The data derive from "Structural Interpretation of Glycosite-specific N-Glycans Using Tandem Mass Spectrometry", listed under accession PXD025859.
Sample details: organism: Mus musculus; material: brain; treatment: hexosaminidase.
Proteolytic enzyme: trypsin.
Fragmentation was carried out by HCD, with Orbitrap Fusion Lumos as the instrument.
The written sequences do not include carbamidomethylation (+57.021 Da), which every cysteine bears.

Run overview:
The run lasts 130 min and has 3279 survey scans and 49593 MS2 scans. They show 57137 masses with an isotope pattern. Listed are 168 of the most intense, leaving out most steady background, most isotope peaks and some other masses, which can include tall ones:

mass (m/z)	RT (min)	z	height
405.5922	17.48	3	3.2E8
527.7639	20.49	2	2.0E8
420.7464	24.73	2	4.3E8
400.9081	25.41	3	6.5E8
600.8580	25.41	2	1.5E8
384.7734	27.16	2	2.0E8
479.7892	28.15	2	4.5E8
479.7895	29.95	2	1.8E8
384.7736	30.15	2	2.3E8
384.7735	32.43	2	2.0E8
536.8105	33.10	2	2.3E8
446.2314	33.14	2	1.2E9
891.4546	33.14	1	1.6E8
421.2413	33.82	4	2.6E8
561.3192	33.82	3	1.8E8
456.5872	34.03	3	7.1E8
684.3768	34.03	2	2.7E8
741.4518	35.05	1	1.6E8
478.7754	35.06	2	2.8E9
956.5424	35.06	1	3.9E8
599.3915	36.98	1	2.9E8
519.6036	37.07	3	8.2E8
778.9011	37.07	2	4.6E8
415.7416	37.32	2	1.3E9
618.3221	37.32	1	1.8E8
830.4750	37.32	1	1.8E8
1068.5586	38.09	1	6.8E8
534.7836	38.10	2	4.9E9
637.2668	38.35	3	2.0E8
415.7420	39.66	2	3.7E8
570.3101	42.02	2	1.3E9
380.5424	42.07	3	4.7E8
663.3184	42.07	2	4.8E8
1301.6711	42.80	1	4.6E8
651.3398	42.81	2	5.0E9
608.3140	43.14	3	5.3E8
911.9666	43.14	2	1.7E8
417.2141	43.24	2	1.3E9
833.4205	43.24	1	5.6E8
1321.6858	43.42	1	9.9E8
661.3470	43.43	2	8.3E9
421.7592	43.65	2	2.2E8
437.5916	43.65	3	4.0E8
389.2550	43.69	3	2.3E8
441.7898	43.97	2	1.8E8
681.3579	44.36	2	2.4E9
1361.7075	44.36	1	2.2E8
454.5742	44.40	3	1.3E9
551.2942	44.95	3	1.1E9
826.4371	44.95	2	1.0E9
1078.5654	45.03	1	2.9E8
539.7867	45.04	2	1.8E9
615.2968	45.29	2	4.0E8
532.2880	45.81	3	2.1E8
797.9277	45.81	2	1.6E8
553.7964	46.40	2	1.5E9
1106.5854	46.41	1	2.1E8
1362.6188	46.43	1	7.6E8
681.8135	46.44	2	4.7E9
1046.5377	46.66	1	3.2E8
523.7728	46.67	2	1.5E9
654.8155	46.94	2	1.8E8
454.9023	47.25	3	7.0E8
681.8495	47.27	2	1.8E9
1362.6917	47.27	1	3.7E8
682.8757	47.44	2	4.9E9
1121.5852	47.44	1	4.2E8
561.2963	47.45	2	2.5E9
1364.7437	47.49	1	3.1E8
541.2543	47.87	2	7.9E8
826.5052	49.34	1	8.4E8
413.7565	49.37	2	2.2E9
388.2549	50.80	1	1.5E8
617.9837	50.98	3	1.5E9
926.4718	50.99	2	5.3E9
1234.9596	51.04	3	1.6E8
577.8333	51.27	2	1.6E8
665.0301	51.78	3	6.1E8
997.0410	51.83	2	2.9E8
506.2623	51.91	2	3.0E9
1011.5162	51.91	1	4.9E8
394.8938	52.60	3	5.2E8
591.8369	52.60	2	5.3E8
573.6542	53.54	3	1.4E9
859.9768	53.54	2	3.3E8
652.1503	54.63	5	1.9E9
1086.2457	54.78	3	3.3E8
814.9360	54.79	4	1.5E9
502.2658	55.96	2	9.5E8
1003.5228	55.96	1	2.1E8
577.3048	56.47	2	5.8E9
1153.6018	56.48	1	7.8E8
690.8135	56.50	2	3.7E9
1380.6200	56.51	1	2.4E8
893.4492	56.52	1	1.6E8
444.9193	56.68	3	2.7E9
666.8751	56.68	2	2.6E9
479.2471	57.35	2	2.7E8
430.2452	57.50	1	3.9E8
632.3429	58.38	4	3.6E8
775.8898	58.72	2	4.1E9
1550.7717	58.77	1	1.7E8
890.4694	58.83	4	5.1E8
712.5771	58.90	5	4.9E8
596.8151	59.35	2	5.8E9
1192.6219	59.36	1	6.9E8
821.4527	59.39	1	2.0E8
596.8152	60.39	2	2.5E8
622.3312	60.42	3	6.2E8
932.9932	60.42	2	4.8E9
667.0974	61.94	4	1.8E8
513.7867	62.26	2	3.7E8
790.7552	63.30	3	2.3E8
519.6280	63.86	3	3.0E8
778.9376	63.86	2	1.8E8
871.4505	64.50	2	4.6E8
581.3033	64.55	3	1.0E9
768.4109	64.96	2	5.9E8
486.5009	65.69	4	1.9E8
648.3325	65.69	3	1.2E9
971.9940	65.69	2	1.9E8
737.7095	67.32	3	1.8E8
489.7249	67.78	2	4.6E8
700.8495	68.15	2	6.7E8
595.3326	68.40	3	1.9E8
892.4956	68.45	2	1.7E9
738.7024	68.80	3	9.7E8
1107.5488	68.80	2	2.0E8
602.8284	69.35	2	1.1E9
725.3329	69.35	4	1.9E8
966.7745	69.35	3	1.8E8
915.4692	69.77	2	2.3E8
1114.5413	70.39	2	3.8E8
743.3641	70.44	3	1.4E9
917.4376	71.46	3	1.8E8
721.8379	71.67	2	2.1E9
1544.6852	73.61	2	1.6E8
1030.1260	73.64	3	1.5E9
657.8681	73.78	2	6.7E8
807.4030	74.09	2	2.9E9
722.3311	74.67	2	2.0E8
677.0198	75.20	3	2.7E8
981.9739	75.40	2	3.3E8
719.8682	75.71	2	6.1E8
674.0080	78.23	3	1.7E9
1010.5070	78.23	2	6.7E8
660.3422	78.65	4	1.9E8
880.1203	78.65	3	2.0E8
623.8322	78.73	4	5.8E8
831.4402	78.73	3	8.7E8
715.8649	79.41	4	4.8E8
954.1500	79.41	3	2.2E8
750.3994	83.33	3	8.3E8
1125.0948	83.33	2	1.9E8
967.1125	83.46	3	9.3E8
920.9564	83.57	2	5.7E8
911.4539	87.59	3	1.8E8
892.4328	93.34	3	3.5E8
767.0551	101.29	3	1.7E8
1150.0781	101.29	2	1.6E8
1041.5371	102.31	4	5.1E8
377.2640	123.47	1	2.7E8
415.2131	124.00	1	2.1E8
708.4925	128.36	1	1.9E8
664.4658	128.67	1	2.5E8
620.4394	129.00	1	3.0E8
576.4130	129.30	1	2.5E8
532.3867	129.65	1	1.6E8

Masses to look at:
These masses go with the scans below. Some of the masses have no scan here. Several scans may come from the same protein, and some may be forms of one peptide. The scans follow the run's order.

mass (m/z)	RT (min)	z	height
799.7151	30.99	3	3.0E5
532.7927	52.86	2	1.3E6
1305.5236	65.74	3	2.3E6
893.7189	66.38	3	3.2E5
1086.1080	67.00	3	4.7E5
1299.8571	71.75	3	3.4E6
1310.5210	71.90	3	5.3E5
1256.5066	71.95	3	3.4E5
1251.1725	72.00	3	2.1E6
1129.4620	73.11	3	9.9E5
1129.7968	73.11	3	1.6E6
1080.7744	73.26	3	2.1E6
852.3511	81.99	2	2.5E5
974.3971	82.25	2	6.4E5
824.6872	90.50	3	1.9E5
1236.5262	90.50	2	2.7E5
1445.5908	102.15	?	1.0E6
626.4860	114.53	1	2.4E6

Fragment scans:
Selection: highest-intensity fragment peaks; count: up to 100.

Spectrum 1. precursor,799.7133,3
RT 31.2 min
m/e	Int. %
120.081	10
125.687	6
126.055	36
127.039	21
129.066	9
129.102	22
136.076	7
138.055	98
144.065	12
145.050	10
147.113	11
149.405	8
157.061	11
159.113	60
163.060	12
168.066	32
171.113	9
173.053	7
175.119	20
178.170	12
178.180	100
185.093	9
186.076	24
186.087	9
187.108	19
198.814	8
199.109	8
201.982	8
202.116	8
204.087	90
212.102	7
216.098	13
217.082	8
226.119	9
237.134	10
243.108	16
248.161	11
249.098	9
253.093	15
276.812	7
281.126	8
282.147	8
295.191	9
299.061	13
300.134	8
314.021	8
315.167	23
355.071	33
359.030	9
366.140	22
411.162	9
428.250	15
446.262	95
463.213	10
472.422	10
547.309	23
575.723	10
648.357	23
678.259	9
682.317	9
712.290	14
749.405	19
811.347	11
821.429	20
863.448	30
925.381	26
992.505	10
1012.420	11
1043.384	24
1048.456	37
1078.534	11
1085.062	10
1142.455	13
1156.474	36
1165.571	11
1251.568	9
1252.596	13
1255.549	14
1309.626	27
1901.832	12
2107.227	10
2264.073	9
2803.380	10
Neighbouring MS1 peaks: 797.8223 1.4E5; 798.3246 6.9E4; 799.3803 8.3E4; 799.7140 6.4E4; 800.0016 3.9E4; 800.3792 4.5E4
Putative peptide: SVQTN(deam)SVQNQGSSSQNTTTPTTK with an M+1 precursor
Probability correct: 0.60
Competing matches: SVQTNSVQ(deam)NQGSSSQNTTTPTTK with an M+1 precursor, 0.15
Annotation, taking the likeliest candidate: 129.10 = y1-H2O; 147.11 = y1; 159.11 = a2; 187.11 = b2; 248.16 = y2; 315.17 = b3; 428.25 = y4-H2O; 446.26 = y4; 547.31 = y5; 648.36 = y6; 749.41 = y7; 863.45 = y8; 1078.53 = y10; 1165.57 = y11; 1252.60 = y12; 1309.63 = y13

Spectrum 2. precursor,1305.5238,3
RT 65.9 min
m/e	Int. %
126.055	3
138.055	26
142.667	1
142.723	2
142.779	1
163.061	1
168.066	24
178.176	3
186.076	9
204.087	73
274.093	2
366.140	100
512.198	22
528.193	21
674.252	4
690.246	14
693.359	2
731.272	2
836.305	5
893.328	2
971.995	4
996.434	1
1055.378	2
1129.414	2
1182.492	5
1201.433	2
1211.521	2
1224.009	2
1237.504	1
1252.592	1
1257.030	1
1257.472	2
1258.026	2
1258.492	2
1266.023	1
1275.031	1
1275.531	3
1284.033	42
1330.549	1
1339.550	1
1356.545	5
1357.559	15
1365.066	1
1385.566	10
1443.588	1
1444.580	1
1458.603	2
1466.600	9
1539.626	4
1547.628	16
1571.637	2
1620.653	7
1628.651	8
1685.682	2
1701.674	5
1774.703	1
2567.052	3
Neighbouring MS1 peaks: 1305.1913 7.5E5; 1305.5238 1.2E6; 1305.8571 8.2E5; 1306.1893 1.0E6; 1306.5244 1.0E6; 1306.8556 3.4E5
Putative peptide: DEGDYFCELQVSGANPM(ox)SSNK carrying about 1550 Da of N-glycan of unsettled composition, taking the precursor as the M+1 isotope peak
Probability correct: 0.90
Annotation: 138.06 = oxonium HexNAc fragment; 168.07 = oxonium HexNAc-2H2O; 186.08 = oxonium HexNAc-H2O; 204.09 = oxonium HexNAc; 366.14 = oxonium HexHexNAc; 512.20 = oxonium HexHexNAcFuc; 528.19 = oxonium Hex2HexNAc; 1129.41 = b9; 1182.49 = Y0²⁺; 1257.47 = b10; 1284.03 = Y1²⁺; 1356.55 = b11; 1385.57 = Y2²⁺; 1443.59 = b12; 1444.58 = b12 isotope; 1458.60 = Y2+Fuc²⁺; 1466.60 = Y3²⁺; 1547.63 = Y4²⁺; 1571.64 = b14; 1628.65 = Y5²⁺; 1685.68 = b15; 2567.05 = Y1

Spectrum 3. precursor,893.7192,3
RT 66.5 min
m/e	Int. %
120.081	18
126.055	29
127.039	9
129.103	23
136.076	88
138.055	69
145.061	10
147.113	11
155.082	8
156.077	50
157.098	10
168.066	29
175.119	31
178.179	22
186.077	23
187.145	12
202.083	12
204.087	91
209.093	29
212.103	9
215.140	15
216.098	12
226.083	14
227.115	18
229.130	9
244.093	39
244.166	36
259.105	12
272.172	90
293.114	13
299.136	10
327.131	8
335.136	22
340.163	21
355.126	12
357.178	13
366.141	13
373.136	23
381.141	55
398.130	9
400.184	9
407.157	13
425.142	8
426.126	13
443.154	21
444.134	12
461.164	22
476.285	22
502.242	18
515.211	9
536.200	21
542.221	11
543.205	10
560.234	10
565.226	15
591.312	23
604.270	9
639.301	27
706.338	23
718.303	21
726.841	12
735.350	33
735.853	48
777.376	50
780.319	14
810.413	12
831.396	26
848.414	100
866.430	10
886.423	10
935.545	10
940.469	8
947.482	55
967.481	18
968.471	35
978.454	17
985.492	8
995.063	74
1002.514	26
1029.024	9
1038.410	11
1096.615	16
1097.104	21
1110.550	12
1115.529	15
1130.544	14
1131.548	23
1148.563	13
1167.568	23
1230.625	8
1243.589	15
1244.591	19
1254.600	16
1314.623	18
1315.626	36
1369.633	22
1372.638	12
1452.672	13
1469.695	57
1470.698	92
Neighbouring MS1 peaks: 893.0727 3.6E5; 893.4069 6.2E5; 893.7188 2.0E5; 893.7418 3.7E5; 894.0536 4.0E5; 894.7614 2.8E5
Putative peptide: (pyro)-QPGDPSNTSAEDGADSGYVAADDTLSR
Probability correct: 0.99
Annotation: 136.08 = Y immonium; 175.12 = y1; 209.09 = b2; 244.09 = internal-DGA; 299.14 = internal-PSN; 357.18 = internal-VAAD; 373.14 = internal-AEDG; 381.14 = b4; 400.18 = internal-PSNT; 461.16 = b5-NH3; 476.29 = y4; 565.23 = b6; 591.31 = y5; 706.34 = y6; 777.38 = y7; 780.32 = b8; 848.41 = y8; 947.48 = y9; 1110.55 = y10; 1167.57 = y11; 1254.60 = y12; 1369.63 = y13

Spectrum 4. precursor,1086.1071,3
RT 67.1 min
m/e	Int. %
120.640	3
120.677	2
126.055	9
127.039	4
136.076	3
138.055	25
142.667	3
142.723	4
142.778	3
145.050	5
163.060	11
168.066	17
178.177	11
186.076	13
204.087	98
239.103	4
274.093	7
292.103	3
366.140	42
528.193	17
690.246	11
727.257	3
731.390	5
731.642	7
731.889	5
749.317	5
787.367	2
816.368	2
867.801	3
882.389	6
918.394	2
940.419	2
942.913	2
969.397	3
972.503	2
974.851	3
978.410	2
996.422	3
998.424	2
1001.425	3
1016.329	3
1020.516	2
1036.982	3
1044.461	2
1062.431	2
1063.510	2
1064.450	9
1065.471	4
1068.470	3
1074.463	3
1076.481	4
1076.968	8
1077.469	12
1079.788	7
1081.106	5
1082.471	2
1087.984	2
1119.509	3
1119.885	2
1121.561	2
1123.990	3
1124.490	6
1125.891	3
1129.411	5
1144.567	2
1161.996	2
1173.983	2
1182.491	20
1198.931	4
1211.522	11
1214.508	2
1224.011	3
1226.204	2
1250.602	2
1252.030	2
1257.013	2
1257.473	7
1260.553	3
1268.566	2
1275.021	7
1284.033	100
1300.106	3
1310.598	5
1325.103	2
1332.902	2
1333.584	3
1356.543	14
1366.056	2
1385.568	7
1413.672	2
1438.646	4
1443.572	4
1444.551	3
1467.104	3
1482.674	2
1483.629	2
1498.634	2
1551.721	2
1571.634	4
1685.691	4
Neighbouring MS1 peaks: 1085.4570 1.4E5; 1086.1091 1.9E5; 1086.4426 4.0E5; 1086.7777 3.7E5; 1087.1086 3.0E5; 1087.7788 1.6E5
Putative peptide: DEGDYFCELQVSGANPM(ox)SSNK, glycosylated (about 892 Da of glycan, composition uncertain)
Probability correct: 0.90
Annotation: 136.08 = Y immonium; 138.06 = oxonium HexNAc fragment; 168.07 = oxonium HexNAc-2H2O; 186.08 = oxonium HexNAc-H2O; 204.09 = oxonium HexNAc; 366.14 = oxonium HexHexNAc; 528.19 = oxonium Hex2HexNAc; 727.26 = b6; 1016.33 = b8; 1129.41 = b9; 1182.49 = Y0²⁺; 1257.47 = b10; 1284.03 = Y1²⁺; 1356.54 = b11; 1385.57 = Y2²⁺; 1443.57 = b12; 1571.63 = b14

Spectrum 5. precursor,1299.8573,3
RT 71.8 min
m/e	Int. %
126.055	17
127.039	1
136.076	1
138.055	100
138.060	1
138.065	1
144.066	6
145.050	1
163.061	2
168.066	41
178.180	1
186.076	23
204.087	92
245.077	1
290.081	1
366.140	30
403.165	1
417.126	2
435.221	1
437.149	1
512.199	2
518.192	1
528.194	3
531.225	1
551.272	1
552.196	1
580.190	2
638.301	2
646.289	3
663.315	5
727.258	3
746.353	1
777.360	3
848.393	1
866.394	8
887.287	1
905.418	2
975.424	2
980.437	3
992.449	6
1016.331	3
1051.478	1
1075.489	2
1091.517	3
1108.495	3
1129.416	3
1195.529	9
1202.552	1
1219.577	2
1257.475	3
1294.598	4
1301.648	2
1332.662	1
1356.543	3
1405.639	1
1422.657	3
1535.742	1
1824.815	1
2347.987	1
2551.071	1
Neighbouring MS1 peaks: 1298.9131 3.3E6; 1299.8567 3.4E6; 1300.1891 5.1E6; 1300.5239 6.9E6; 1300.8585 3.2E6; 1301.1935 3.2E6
Putative peptide: VSGANPMSSNK, glycosylated (about 2806 Da of glycan, composition uncertain)
Probability correct: 0.90
Annotation: 138.06 = oxonium HexNAc fragment; 144.07 = oxonium HexNAc fragment; 168.07 = oxonium HexNAc-2H2O; 186.08 = oxonium HexNAc-H2O; 204.09 = oxonium HexNAc; 366.14 = oxonium HexHexNAc; 403.17 = internal-PMSS; 435.22 = y4; 528.19 = oxonium Hex2HexNAc; 646.29 = y6-NH3; 663.32 = y6; 777.36 = y7; 848.39 = y8; 905.42 = y9; 975.42 = y10-NH3; 992.45 = y10; 1091.52 = Y0; 1294.60 = Y1

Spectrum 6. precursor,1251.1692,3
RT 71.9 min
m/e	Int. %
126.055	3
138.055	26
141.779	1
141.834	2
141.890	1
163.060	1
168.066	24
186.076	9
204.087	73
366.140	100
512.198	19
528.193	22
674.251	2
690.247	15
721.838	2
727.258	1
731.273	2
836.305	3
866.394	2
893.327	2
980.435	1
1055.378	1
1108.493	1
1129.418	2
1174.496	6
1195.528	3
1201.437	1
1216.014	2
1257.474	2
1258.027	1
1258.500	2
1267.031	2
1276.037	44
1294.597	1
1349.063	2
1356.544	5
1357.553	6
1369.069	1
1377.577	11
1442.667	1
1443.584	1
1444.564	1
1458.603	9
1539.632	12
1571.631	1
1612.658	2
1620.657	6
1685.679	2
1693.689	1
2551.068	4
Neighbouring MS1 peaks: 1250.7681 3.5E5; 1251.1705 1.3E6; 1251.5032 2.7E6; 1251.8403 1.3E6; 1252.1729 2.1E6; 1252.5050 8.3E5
Putative peptide: DEGDYFCELQVSGANPMSSN(HexNAc3Hex4Fuc1)K
Probability correct: 0.90
Annotation: 138.06 = oxonium HexNAc fragment; 168.07 = oxonium HexNAc-2H2O; 186.08 = oxonium HexNAc-H2O; 204.09 = oxonium HexNAc; 366.14 = oxonium HexHexNAc; 512.20 = oxonium HexHexNAcFuc; 528.19 = oxonium Hex2HexNAc; 727.26 = b6; 1129.42 = b9; 1174.50 = Y0²⁺; 1257.47 = b10; 1276.04 = Y1²⁺; 1349.06 = Y1+Fuc²⁺; 1356.54 = b11; 1357.55 = b11 isotope; 1377.58 = Y2²⁺; 1443.58 = b12; 1458.60 = Y3²⁺; 1539.63 = Y4²⁺; 1571.63 = b14; 1620.66 = Y5²⁺; 1685.68 = b15; 2551.07 = Y1

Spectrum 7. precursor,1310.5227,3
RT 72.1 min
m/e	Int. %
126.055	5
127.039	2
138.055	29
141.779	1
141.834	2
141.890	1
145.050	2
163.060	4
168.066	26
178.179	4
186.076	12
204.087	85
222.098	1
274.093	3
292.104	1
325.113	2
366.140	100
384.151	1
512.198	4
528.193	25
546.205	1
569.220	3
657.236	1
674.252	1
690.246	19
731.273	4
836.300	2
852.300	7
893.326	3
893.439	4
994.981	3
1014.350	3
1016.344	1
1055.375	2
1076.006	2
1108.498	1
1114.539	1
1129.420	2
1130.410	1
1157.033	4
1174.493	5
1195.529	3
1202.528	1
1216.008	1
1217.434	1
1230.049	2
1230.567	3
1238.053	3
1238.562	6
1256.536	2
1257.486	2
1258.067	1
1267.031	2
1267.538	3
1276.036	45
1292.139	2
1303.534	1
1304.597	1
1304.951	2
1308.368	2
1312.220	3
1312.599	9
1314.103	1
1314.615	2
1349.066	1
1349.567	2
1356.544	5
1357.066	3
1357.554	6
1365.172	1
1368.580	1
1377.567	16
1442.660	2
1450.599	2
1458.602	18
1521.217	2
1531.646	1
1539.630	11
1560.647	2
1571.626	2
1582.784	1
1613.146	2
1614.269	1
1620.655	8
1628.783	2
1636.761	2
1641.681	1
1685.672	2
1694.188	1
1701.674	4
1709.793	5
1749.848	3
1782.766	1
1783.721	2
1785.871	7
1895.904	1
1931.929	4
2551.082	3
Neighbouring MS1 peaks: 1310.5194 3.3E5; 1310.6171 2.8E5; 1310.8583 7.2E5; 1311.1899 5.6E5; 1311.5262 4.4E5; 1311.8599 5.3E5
Putative peptide: DEGDYFCELQVSGANPM(ox)SSNK with an N-glycan of about 1566 Da, composition not settled
Probability correct: 0.90
Annotation: 138.06 = oxonium HexNAc fragment; 168.07 = oxonium HexNAc-2H2O; 186.08 = oxonium HexNAc-H2O; 204.09 = oxonium HexNAc; 366.14 = oxonium HexHexNAc; 512.20 = oxonium HexHexNAcFuc; 528.19 = oxonium Hex2HexNAc; 1016.34 = b8; 1129.42 = b9; 1257.49 = b10; 1356.54 = b11; 1357.07 = Y1+Fuc²⁺; 1357.55 = b11 isotope; 1458.60 = Y2+Fuc²⁺; 1571.63 = b14; 1685.67 = b15

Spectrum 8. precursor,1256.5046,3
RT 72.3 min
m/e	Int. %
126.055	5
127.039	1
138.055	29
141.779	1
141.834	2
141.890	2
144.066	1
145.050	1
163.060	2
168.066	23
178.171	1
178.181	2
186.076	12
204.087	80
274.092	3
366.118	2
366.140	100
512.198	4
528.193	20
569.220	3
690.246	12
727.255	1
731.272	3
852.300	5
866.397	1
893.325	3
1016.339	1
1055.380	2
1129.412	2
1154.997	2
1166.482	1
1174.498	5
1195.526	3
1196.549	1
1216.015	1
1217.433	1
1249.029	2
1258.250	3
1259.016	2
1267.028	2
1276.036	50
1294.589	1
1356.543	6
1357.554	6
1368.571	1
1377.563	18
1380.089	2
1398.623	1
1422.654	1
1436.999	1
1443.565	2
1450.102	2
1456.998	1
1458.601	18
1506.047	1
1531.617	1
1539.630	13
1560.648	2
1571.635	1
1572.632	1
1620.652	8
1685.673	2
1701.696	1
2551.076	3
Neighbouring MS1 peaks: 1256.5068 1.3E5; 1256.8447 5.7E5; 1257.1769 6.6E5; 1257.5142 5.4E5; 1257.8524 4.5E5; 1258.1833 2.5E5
Putative peptide: DEGDYFCELQVSGANPMSSNK carrying about 1420 Da of N-glycan of unsettled composition
Probability correct: 0.90
Annotation: 138.06 = oxonium HexNAc fragment; 144.07 = oxonium HexNAc fragment; 168.07 = oxonium HexNAc-2H2O; 186.08 = oxonium HexNAc-H2O; 204.09 = oxonium HexNAc; 366.14 = oxonium HexHexNAc; 528.19 = oxonium Hex2HexNAc; 727.26 = b6; 1016.34 = b8; 1129.41 = b9; 1174.50 = Y0²⁺; 1276.04 = Y1²⁺; 1356.54 = b11; 1357.55 = b11 isotope; 1377.56 = Y2²⁺; 1443.57 = b12; 1458.60 = Y3²⁺; 1539.63 = Y4²⁺; 1571.64 = b14; 1572.63 = b14 isotope; 1620.65 = Y5²⁺; 1685.67 = b15; 2551.08 = Y1

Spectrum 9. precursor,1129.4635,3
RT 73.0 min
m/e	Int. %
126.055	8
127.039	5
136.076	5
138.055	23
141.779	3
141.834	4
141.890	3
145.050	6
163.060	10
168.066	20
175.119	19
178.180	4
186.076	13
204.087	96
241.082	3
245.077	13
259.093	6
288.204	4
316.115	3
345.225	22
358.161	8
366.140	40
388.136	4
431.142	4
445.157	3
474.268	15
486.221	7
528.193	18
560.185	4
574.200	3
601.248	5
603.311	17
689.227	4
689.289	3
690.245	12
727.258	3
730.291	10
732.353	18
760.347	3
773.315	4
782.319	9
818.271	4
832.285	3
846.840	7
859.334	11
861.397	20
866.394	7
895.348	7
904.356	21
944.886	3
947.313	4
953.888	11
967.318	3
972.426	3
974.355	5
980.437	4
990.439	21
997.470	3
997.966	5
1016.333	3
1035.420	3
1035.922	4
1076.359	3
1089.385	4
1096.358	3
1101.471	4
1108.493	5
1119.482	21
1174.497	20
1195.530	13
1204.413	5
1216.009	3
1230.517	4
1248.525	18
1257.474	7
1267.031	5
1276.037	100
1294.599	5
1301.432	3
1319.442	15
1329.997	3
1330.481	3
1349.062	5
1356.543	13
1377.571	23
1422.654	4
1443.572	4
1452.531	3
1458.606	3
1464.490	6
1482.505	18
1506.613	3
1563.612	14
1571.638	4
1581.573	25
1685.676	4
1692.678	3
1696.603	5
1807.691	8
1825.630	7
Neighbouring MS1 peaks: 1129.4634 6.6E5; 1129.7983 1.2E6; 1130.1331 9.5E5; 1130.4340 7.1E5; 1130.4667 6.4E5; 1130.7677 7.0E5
Putative peptide: DEGDYFCELQVSGANPMSSN(HexNAc2Hex3Fuc1)K
Probability correct: 0.90
Annotation: 136.08 = Y immonium; 138.06 = oxonium HexNAc fragment; 168.07 = oxonium HexNAc-2H2O; 186.08 = oxonium HexNAc-H2O; 204.09 = oxonium HexNAc; 245.08 = b2; 366.14 = oxonium HexHexNAc; 528.19 = oxonium Hex2HexNAc; 727.26 = b6; 1016.33 = b8; 1174.50 = Y0²⁺; 1257.47 = b10; 1276.04 = Y1²⁺; 1349.06 = Y1+Fuc²⁺; 1356.54 = b11; 1377.57 = Y2²⁺; 1443.57 = b12; 1458.61 = Y3²⁺; 1571.64 = b14; 1685.68 = b15

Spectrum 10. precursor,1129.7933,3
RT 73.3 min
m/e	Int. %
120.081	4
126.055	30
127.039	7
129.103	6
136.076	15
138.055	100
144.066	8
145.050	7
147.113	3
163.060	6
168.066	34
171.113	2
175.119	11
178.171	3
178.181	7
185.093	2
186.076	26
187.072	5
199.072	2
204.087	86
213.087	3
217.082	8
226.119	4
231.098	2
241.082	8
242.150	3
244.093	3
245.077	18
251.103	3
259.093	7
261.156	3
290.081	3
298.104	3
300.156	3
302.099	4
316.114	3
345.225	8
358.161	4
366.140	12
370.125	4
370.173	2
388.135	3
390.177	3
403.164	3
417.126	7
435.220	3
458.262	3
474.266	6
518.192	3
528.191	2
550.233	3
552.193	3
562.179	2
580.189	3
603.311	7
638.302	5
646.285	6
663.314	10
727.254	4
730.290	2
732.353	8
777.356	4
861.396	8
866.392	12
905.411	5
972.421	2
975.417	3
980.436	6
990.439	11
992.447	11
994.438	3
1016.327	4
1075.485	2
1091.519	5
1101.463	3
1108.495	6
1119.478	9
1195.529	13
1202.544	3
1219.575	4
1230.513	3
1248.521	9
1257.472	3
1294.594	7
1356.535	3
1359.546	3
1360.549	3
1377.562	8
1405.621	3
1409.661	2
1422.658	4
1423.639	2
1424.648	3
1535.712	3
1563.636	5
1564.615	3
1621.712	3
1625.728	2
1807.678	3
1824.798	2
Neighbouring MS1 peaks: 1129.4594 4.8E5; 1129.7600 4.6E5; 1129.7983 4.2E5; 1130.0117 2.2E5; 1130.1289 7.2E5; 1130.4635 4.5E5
Putative peptide: VSGANPMSSNK plus an N-glycan near 2296 Da; its composition is open
Probability correct: 0.90
Annotation: 129.10 = y1-H2O; 138.06 = oxonium HexNAc fragment; 144.07 = oxonium HexNAc fragment; 147.11 = y1; 168.07 = oxonium HexNAc-2H2O; 186.08 = oxonium HexNAc-H2O; 204.09 = oxonium HexNAc; 226.12 = b3-H2O; 261.16 = y2; 366.14 = oxonium HexHexNAc; 403.16 = internal-PMSS; 435.22 = y4; 528.19 = oxonium Hex2HexNAc; 646.29 = y6-NH3; 663.31 = y6; 777.36 = y7; 905.41 = y9; 975.42 = y10-NH3; 992.45 = y10; 1091.52 = Y0; 1294.59 = Y1

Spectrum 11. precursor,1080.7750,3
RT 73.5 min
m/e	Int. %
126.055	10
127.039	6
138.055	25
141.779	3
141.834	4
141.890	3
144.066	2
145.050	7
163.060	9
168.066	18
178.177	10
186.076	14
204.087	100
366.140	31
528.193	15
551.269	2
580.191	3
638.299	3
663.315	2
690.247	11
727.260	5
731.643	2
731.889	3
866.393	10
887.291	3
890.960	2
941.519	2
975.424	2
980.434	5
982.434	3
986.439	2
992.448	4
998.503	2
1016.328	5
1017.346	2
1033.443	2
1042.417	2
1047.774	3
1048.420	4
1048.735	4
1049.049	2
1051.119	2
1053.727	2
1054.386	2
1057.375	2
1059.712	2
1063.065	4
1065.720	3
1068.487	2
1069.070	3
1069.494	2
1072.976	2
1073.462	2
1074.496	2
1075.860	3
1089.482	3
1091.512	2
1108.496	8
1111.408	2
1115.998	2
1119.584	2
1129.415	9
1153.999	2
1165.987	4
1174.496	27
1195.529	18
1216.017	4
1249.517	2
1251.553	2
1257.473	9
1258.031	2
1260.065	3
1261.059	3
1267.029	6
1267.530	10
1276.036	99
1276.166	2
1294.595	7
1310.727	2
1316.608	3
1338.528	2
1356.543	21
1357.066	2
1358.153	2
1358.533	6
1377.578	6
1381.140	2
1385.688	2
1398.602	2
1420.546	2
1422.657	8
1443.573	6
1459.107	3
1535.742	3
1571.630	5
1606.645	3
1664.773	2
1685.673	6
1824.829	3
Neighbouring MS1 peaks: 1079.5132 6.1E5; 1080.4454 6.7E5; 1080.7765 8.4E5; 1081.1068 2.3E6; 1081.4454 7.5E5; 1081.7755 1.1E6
Putative peptide: DEGDYFCELQVSGANPMSSN(HexNAc2Hex3)K
Probability correct: 0.90
Annotation: 138.06 = oxonium HexNAc fragment; 144.07 = oxonium HexNAc fragment; 168.07 = oxonium HexNAc-2H2O; 186.08 = oxonium HexNAc-H2O; 204.09 = oxonium HexNAc; 366.14 = oxonium HexHexNAc; 528.19 = oxonium Hex2HexNAc; 580.19 = b5; 663.32 = y6; 727.26 = b6; 887.29 = b7; 975.42 = y10-NH3; 992.45 = y10; 1016.33 = b8; 1074.50 = y11-NH3; 1091.51 = y11; 1111.41 = b9-H2O; 1129.42 = b9; 1174.50 = Y0²⁺; 1257.47 = b10; 1276.04 = Y1²⁺; 1338.53 = b11-H2O; 1356.54 = b11; 1377.58 = Y2²⁺; 1443.57 = b12; 1571.63 = b14; 1685.67 = b15

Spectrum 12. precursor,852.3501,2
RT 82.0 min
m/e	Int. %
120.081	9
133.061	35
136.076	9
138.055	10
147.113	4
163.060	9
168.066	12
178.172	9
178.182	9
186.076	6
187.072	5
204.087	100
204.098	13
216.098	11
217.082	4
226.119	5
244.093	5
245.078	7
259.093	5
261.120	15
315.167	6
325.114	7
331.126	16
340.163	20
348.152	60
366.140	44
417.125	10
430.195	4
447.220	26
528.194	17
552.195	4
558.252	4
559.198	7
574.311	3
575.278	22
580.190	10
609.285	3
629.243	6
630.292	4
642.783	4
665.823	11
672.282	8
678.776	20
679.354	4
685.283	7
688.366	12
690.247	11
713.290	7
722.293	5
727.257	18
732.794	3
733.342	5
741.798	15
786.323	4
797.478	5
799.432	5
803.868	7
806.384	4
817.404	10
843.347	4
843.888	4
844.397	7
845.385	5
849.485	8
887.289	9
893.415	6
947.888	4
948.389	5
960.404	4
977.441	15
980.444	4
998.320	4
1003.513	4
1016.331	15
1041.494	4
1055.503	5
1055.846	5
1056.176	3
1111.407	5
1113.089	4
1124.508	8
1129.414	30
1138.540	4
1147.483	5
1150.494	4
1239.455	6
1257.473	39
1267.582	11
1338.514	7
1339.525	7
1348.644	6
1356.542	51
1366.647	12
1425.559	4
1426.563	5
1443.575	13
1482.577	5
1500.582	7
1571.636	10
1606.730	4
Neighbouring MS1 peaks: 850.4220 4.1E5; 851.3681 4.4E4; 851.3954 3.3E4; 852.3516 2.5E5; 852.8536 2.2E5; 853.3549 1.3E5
Putative peptide: DEGDYFCELQVSGAN
Probability correct: 0.99
Annotation: 120.08 = F immonium; 133.06 = y1; 136.08 = Y immonium; 187.07 = y2-NH3; 204.10 = y2; 216.10 = internal-SGA; 217.08 = a2; 244.09 = y3-NH3; 245.08 = b2; 261.12 = y3; 315.17 = internal-QVS; 331.13 = y4-NH3; 348.15 = y4; 417.13 = b4; 430.20 = y5-NH3; 447.22 = y5; 552.20 = a5; 558.25 = y6-NH3; 575.28 = y6; 580.19 = b5; 688.37 = y7; 727.26 = b6; 817.40 = y8; 843.35 = parent-H2O²⁺; 887.29 = b7; 960.40 = y9-NH3; 977.44 = y9; 998.32 = b8-H2O; 1016.33 = b8; 1111.41 = b9-H2O; 1124.51 = y10; 1129.41 = b9; 1239.46 = b10-H2O; 1257.47 = b10; 1339.53 = b11-NH3; 1356.54 = b11; 1425.56 = b12-H2O; 1426.56 = b12-H2O isotope; 1443.58 = b12; 1482.58 = b13-H2O; 1571.64 = b14

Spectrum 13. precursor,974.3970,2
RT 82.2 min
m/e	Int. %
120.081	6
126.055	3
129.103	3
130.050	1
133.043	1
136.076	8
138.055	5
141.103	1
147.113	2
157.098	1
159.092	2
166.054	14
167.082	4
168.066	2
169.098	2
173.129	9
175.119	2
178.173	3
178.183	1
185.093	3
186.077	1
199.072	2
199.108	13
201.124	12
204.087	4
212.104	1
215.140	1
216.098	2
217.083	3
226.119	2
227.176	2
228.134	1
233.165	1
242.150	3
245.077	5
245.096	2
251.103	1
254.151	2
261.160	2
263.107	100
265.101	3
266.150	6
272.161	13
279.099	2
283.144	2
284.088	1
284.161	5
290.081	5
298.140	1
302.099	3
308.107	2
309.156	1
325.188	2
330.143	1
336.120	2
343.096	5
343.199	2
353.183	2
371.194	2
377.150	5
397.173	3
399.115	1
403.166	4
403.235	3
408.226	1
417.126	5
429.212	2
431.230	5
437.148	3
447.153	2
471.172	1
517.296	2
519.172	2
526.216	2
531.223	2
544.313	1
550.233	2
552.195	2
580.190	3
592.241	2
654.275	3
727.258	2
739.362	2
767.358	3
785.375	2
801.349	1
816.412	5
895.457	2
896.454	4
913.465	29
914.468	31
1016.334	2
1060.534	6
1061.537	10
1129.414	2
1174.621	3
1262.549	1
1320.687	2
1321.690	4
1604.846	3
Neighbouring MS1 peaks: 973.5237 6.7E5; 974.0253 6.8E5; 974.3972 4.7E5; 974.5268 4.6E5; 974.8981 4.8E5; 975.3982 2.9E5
Against scan 12, this peptide measures about 244.09 Da heavier. Recurring here: scan 12's b2, b4, b5, b6, b8 and b9. Moved by the same mass: that scan's y1 to 377.15 (y3 here), y4 to 592.24 (y6 here).
Putative peptide: DEGDYFCELQVSGANPM(ox)
Probability correct: 0.95
Annotation: 120.08 = F immonium; 133.04 = C(cam) immonium; 136.08 = Y immonium; 166.05 = y1; 199.11 = y2-CH4SO; 216.10 = internal-SGA; 217.08 = a2; 245.08 = b2; 245.10 = y2-H2O; 263.11 = y2; 284.09 = b3-H2O; 302.10 = b3; 330.14 = internal-SGAN; 336.12 = internal-GDY; 353.18 = internal-ELQ-H2O; 371.19 = internal-ELQ; 377.15 = y3; 399.12 = b4-H2O; 403.17 = internal-CEL; 417.13 = b4; 437.15 = internal-FCE; 471.17 = internal-YFC; 531.22 = internal-CELQ; 550.23 = internal-FCEL; 552.20 = a5; 580.19 = b5; 592.24 = y6; 727.26 = b6; 1016.33 = b8; 1129.41 = b9

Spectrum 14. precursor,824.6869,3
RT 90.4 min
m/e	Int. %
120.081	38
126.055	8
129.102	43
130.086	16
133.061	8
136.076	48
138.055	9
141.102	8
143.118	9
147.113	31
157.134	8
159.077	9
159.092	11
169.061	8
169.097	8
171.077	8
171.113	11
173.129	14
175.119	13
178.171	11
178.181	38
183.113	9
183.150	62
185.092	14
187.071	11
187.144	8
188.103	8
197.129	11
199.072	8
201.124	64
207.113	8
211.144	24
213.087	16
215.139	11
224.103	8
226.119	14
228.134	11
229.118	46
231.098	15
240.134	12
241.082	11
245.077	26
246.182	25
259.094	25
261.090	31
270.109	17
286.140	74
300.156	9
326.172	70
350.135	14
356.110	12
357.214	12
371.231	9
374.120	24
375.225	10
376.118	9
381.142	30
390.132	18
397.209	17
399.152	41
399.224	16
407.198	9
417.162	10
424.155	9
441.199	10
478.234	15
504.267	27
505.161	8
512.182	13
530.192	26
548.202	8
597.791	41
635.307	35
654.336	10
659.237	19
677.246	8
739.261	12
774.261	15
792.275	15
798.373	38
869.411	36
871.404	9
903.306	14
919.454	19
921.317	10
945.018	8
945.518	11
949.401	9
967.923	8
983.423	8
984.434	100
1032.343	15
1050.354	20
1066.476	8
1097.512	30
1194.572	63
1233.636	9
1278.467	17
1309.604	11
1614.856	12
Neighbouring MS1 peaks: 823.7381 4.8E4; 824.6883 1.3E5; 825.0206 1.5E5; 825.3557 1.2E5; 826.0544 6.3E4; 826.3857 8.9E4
Putative peptide: EGTEMEDEELDPLDAYMEEVK
Probability correct: 0.99
Annotation: 129.10 = y1-H2O; 130.09 = y1-NH3; 136.08 = Y immonium; 147.11 = y1; 159.08 = a2; 169.06 = b2-H2O; 183.15 = internal-PL-CO; 185.09 = internal-DP-CO; 187.07 = b2; 201.12 = internal-LD-CO; 211.14 = internal-PL; 213.09 = internal-DP; 229.12 = internal-LD; 231.10 = internal-TE; 241.08 = internal-EE-H2O; 245.08 = internal-ED; 246.18 = y2; 259.09 = internal-EE; 261.09 = internal-EM; 270.11 = b3-H2O; 300.16 = internal-LDA; 326.17 = internal-LDP; 350.14 = internal-DAY; 356.11 = internal-EDE-H2O; 357.21 = y3-H2O; 374.12 = internal-EDE; 375.23 = y3; 376.12 = internal-MED; 390.13 = internal-EME; 397.21 = internal-PLDA; 399.15 = b4-H2O; 417.16 = b4; 424.16 = internal-YME; 441.20 = internal-DPLD; 504.27 = y4; 505.16 = internal-EMED; 530.19 = b5-H2O; 548.20 = b5; 597.79 = y10²⁺; 635.31 = y5; 659.24 = b6-H2O; 677.25 = b6; 774.26 = b7-H2O; 792.28 = b7; 798.37 = y6; 869.41 = y7; 903.31 = b8-H2O; 921.32 = b8; 984.43 = y8; 1032.34 = b9-H2O; 1050.35 = b9; 1097.51 = y9; 1194.57 = y10; 1278.47 = b11; 1309.60 = y11

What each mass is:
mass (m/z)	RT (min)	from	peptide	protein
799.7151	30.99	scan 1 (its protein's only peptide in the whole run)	SVQTN(deam)SVQNQGSSSQNTTTPTTK with an M+1 precursor (uncertain)	Inf2, if the peptide is right (rests on one peptide)
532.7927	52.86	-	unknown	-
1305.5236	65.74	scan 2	DEGDYFCELQVSGANPM(ox)SSNK carrying about 1550 Da of N-glycan of unsettled composition, taking the precursor as the M+1 isotope peak	Thy1
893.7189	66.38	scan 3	(pyro)-QPGDPSNTSAEDGADSGYVAADDTLSR	Snph
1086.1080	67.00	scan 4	DEGDYFCELQVSGANPM(ox)SSNK carrying about 892 Da of N-glycan of unsettled composition	Thy1
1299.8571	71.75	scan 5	VSGANPMSSNK with an N-glycan of about 2806 Da, composition not settled	Thy1
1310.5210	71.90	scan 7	DEGDYFCELQVSGANPM(ox)SSNK, glycosylated (about 1566 Da of glycan, composition uncertain)	Thy1
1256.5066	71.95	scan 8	DEGDYFCELQVSGANPMSSNK plus an N-glycan near 1420 Da; its composition is open	Thy1
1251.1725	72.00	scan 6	DEGDYFCELQVSGANPMSSN(HexNAc3Hex4Fuc1)K	Thy1
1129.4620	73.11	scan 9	DEGDYFCELQVSGANPMSSN(HexNAc2Hex3Fuc1)K	Thy1
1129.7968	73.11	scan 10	VSGANPMSSNK with an N-glycan of about 2296 Da, composition not settled	Thy1
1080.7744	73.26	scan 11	DEGDYFCELQVSGANPMSSN(HexNAc2Hex3)K	Thy1
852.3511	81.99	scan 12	DEGDYFCELQVSGAN	Thy1
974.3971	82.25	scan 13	DEGDYFCELQVSGANPM(ox)	Thy1
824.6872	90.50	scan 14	EGTEMEDEELDPLDAYMEEVK	Ddx46
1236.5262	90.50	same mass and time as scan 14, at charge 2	EGTEMEDEELDPLDAYMEEVK	Ddx46
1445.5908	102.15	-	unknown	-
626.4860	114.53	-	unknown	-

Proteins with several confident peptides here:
- Scans 2, 4, 5, 6, 7, 8, 9, 10, 11, 12 and 13: 4 peptides of Thy-1 membrane glycoprotein (Thy1, P01831). These scans cover residues 99-119 of its 162 residues.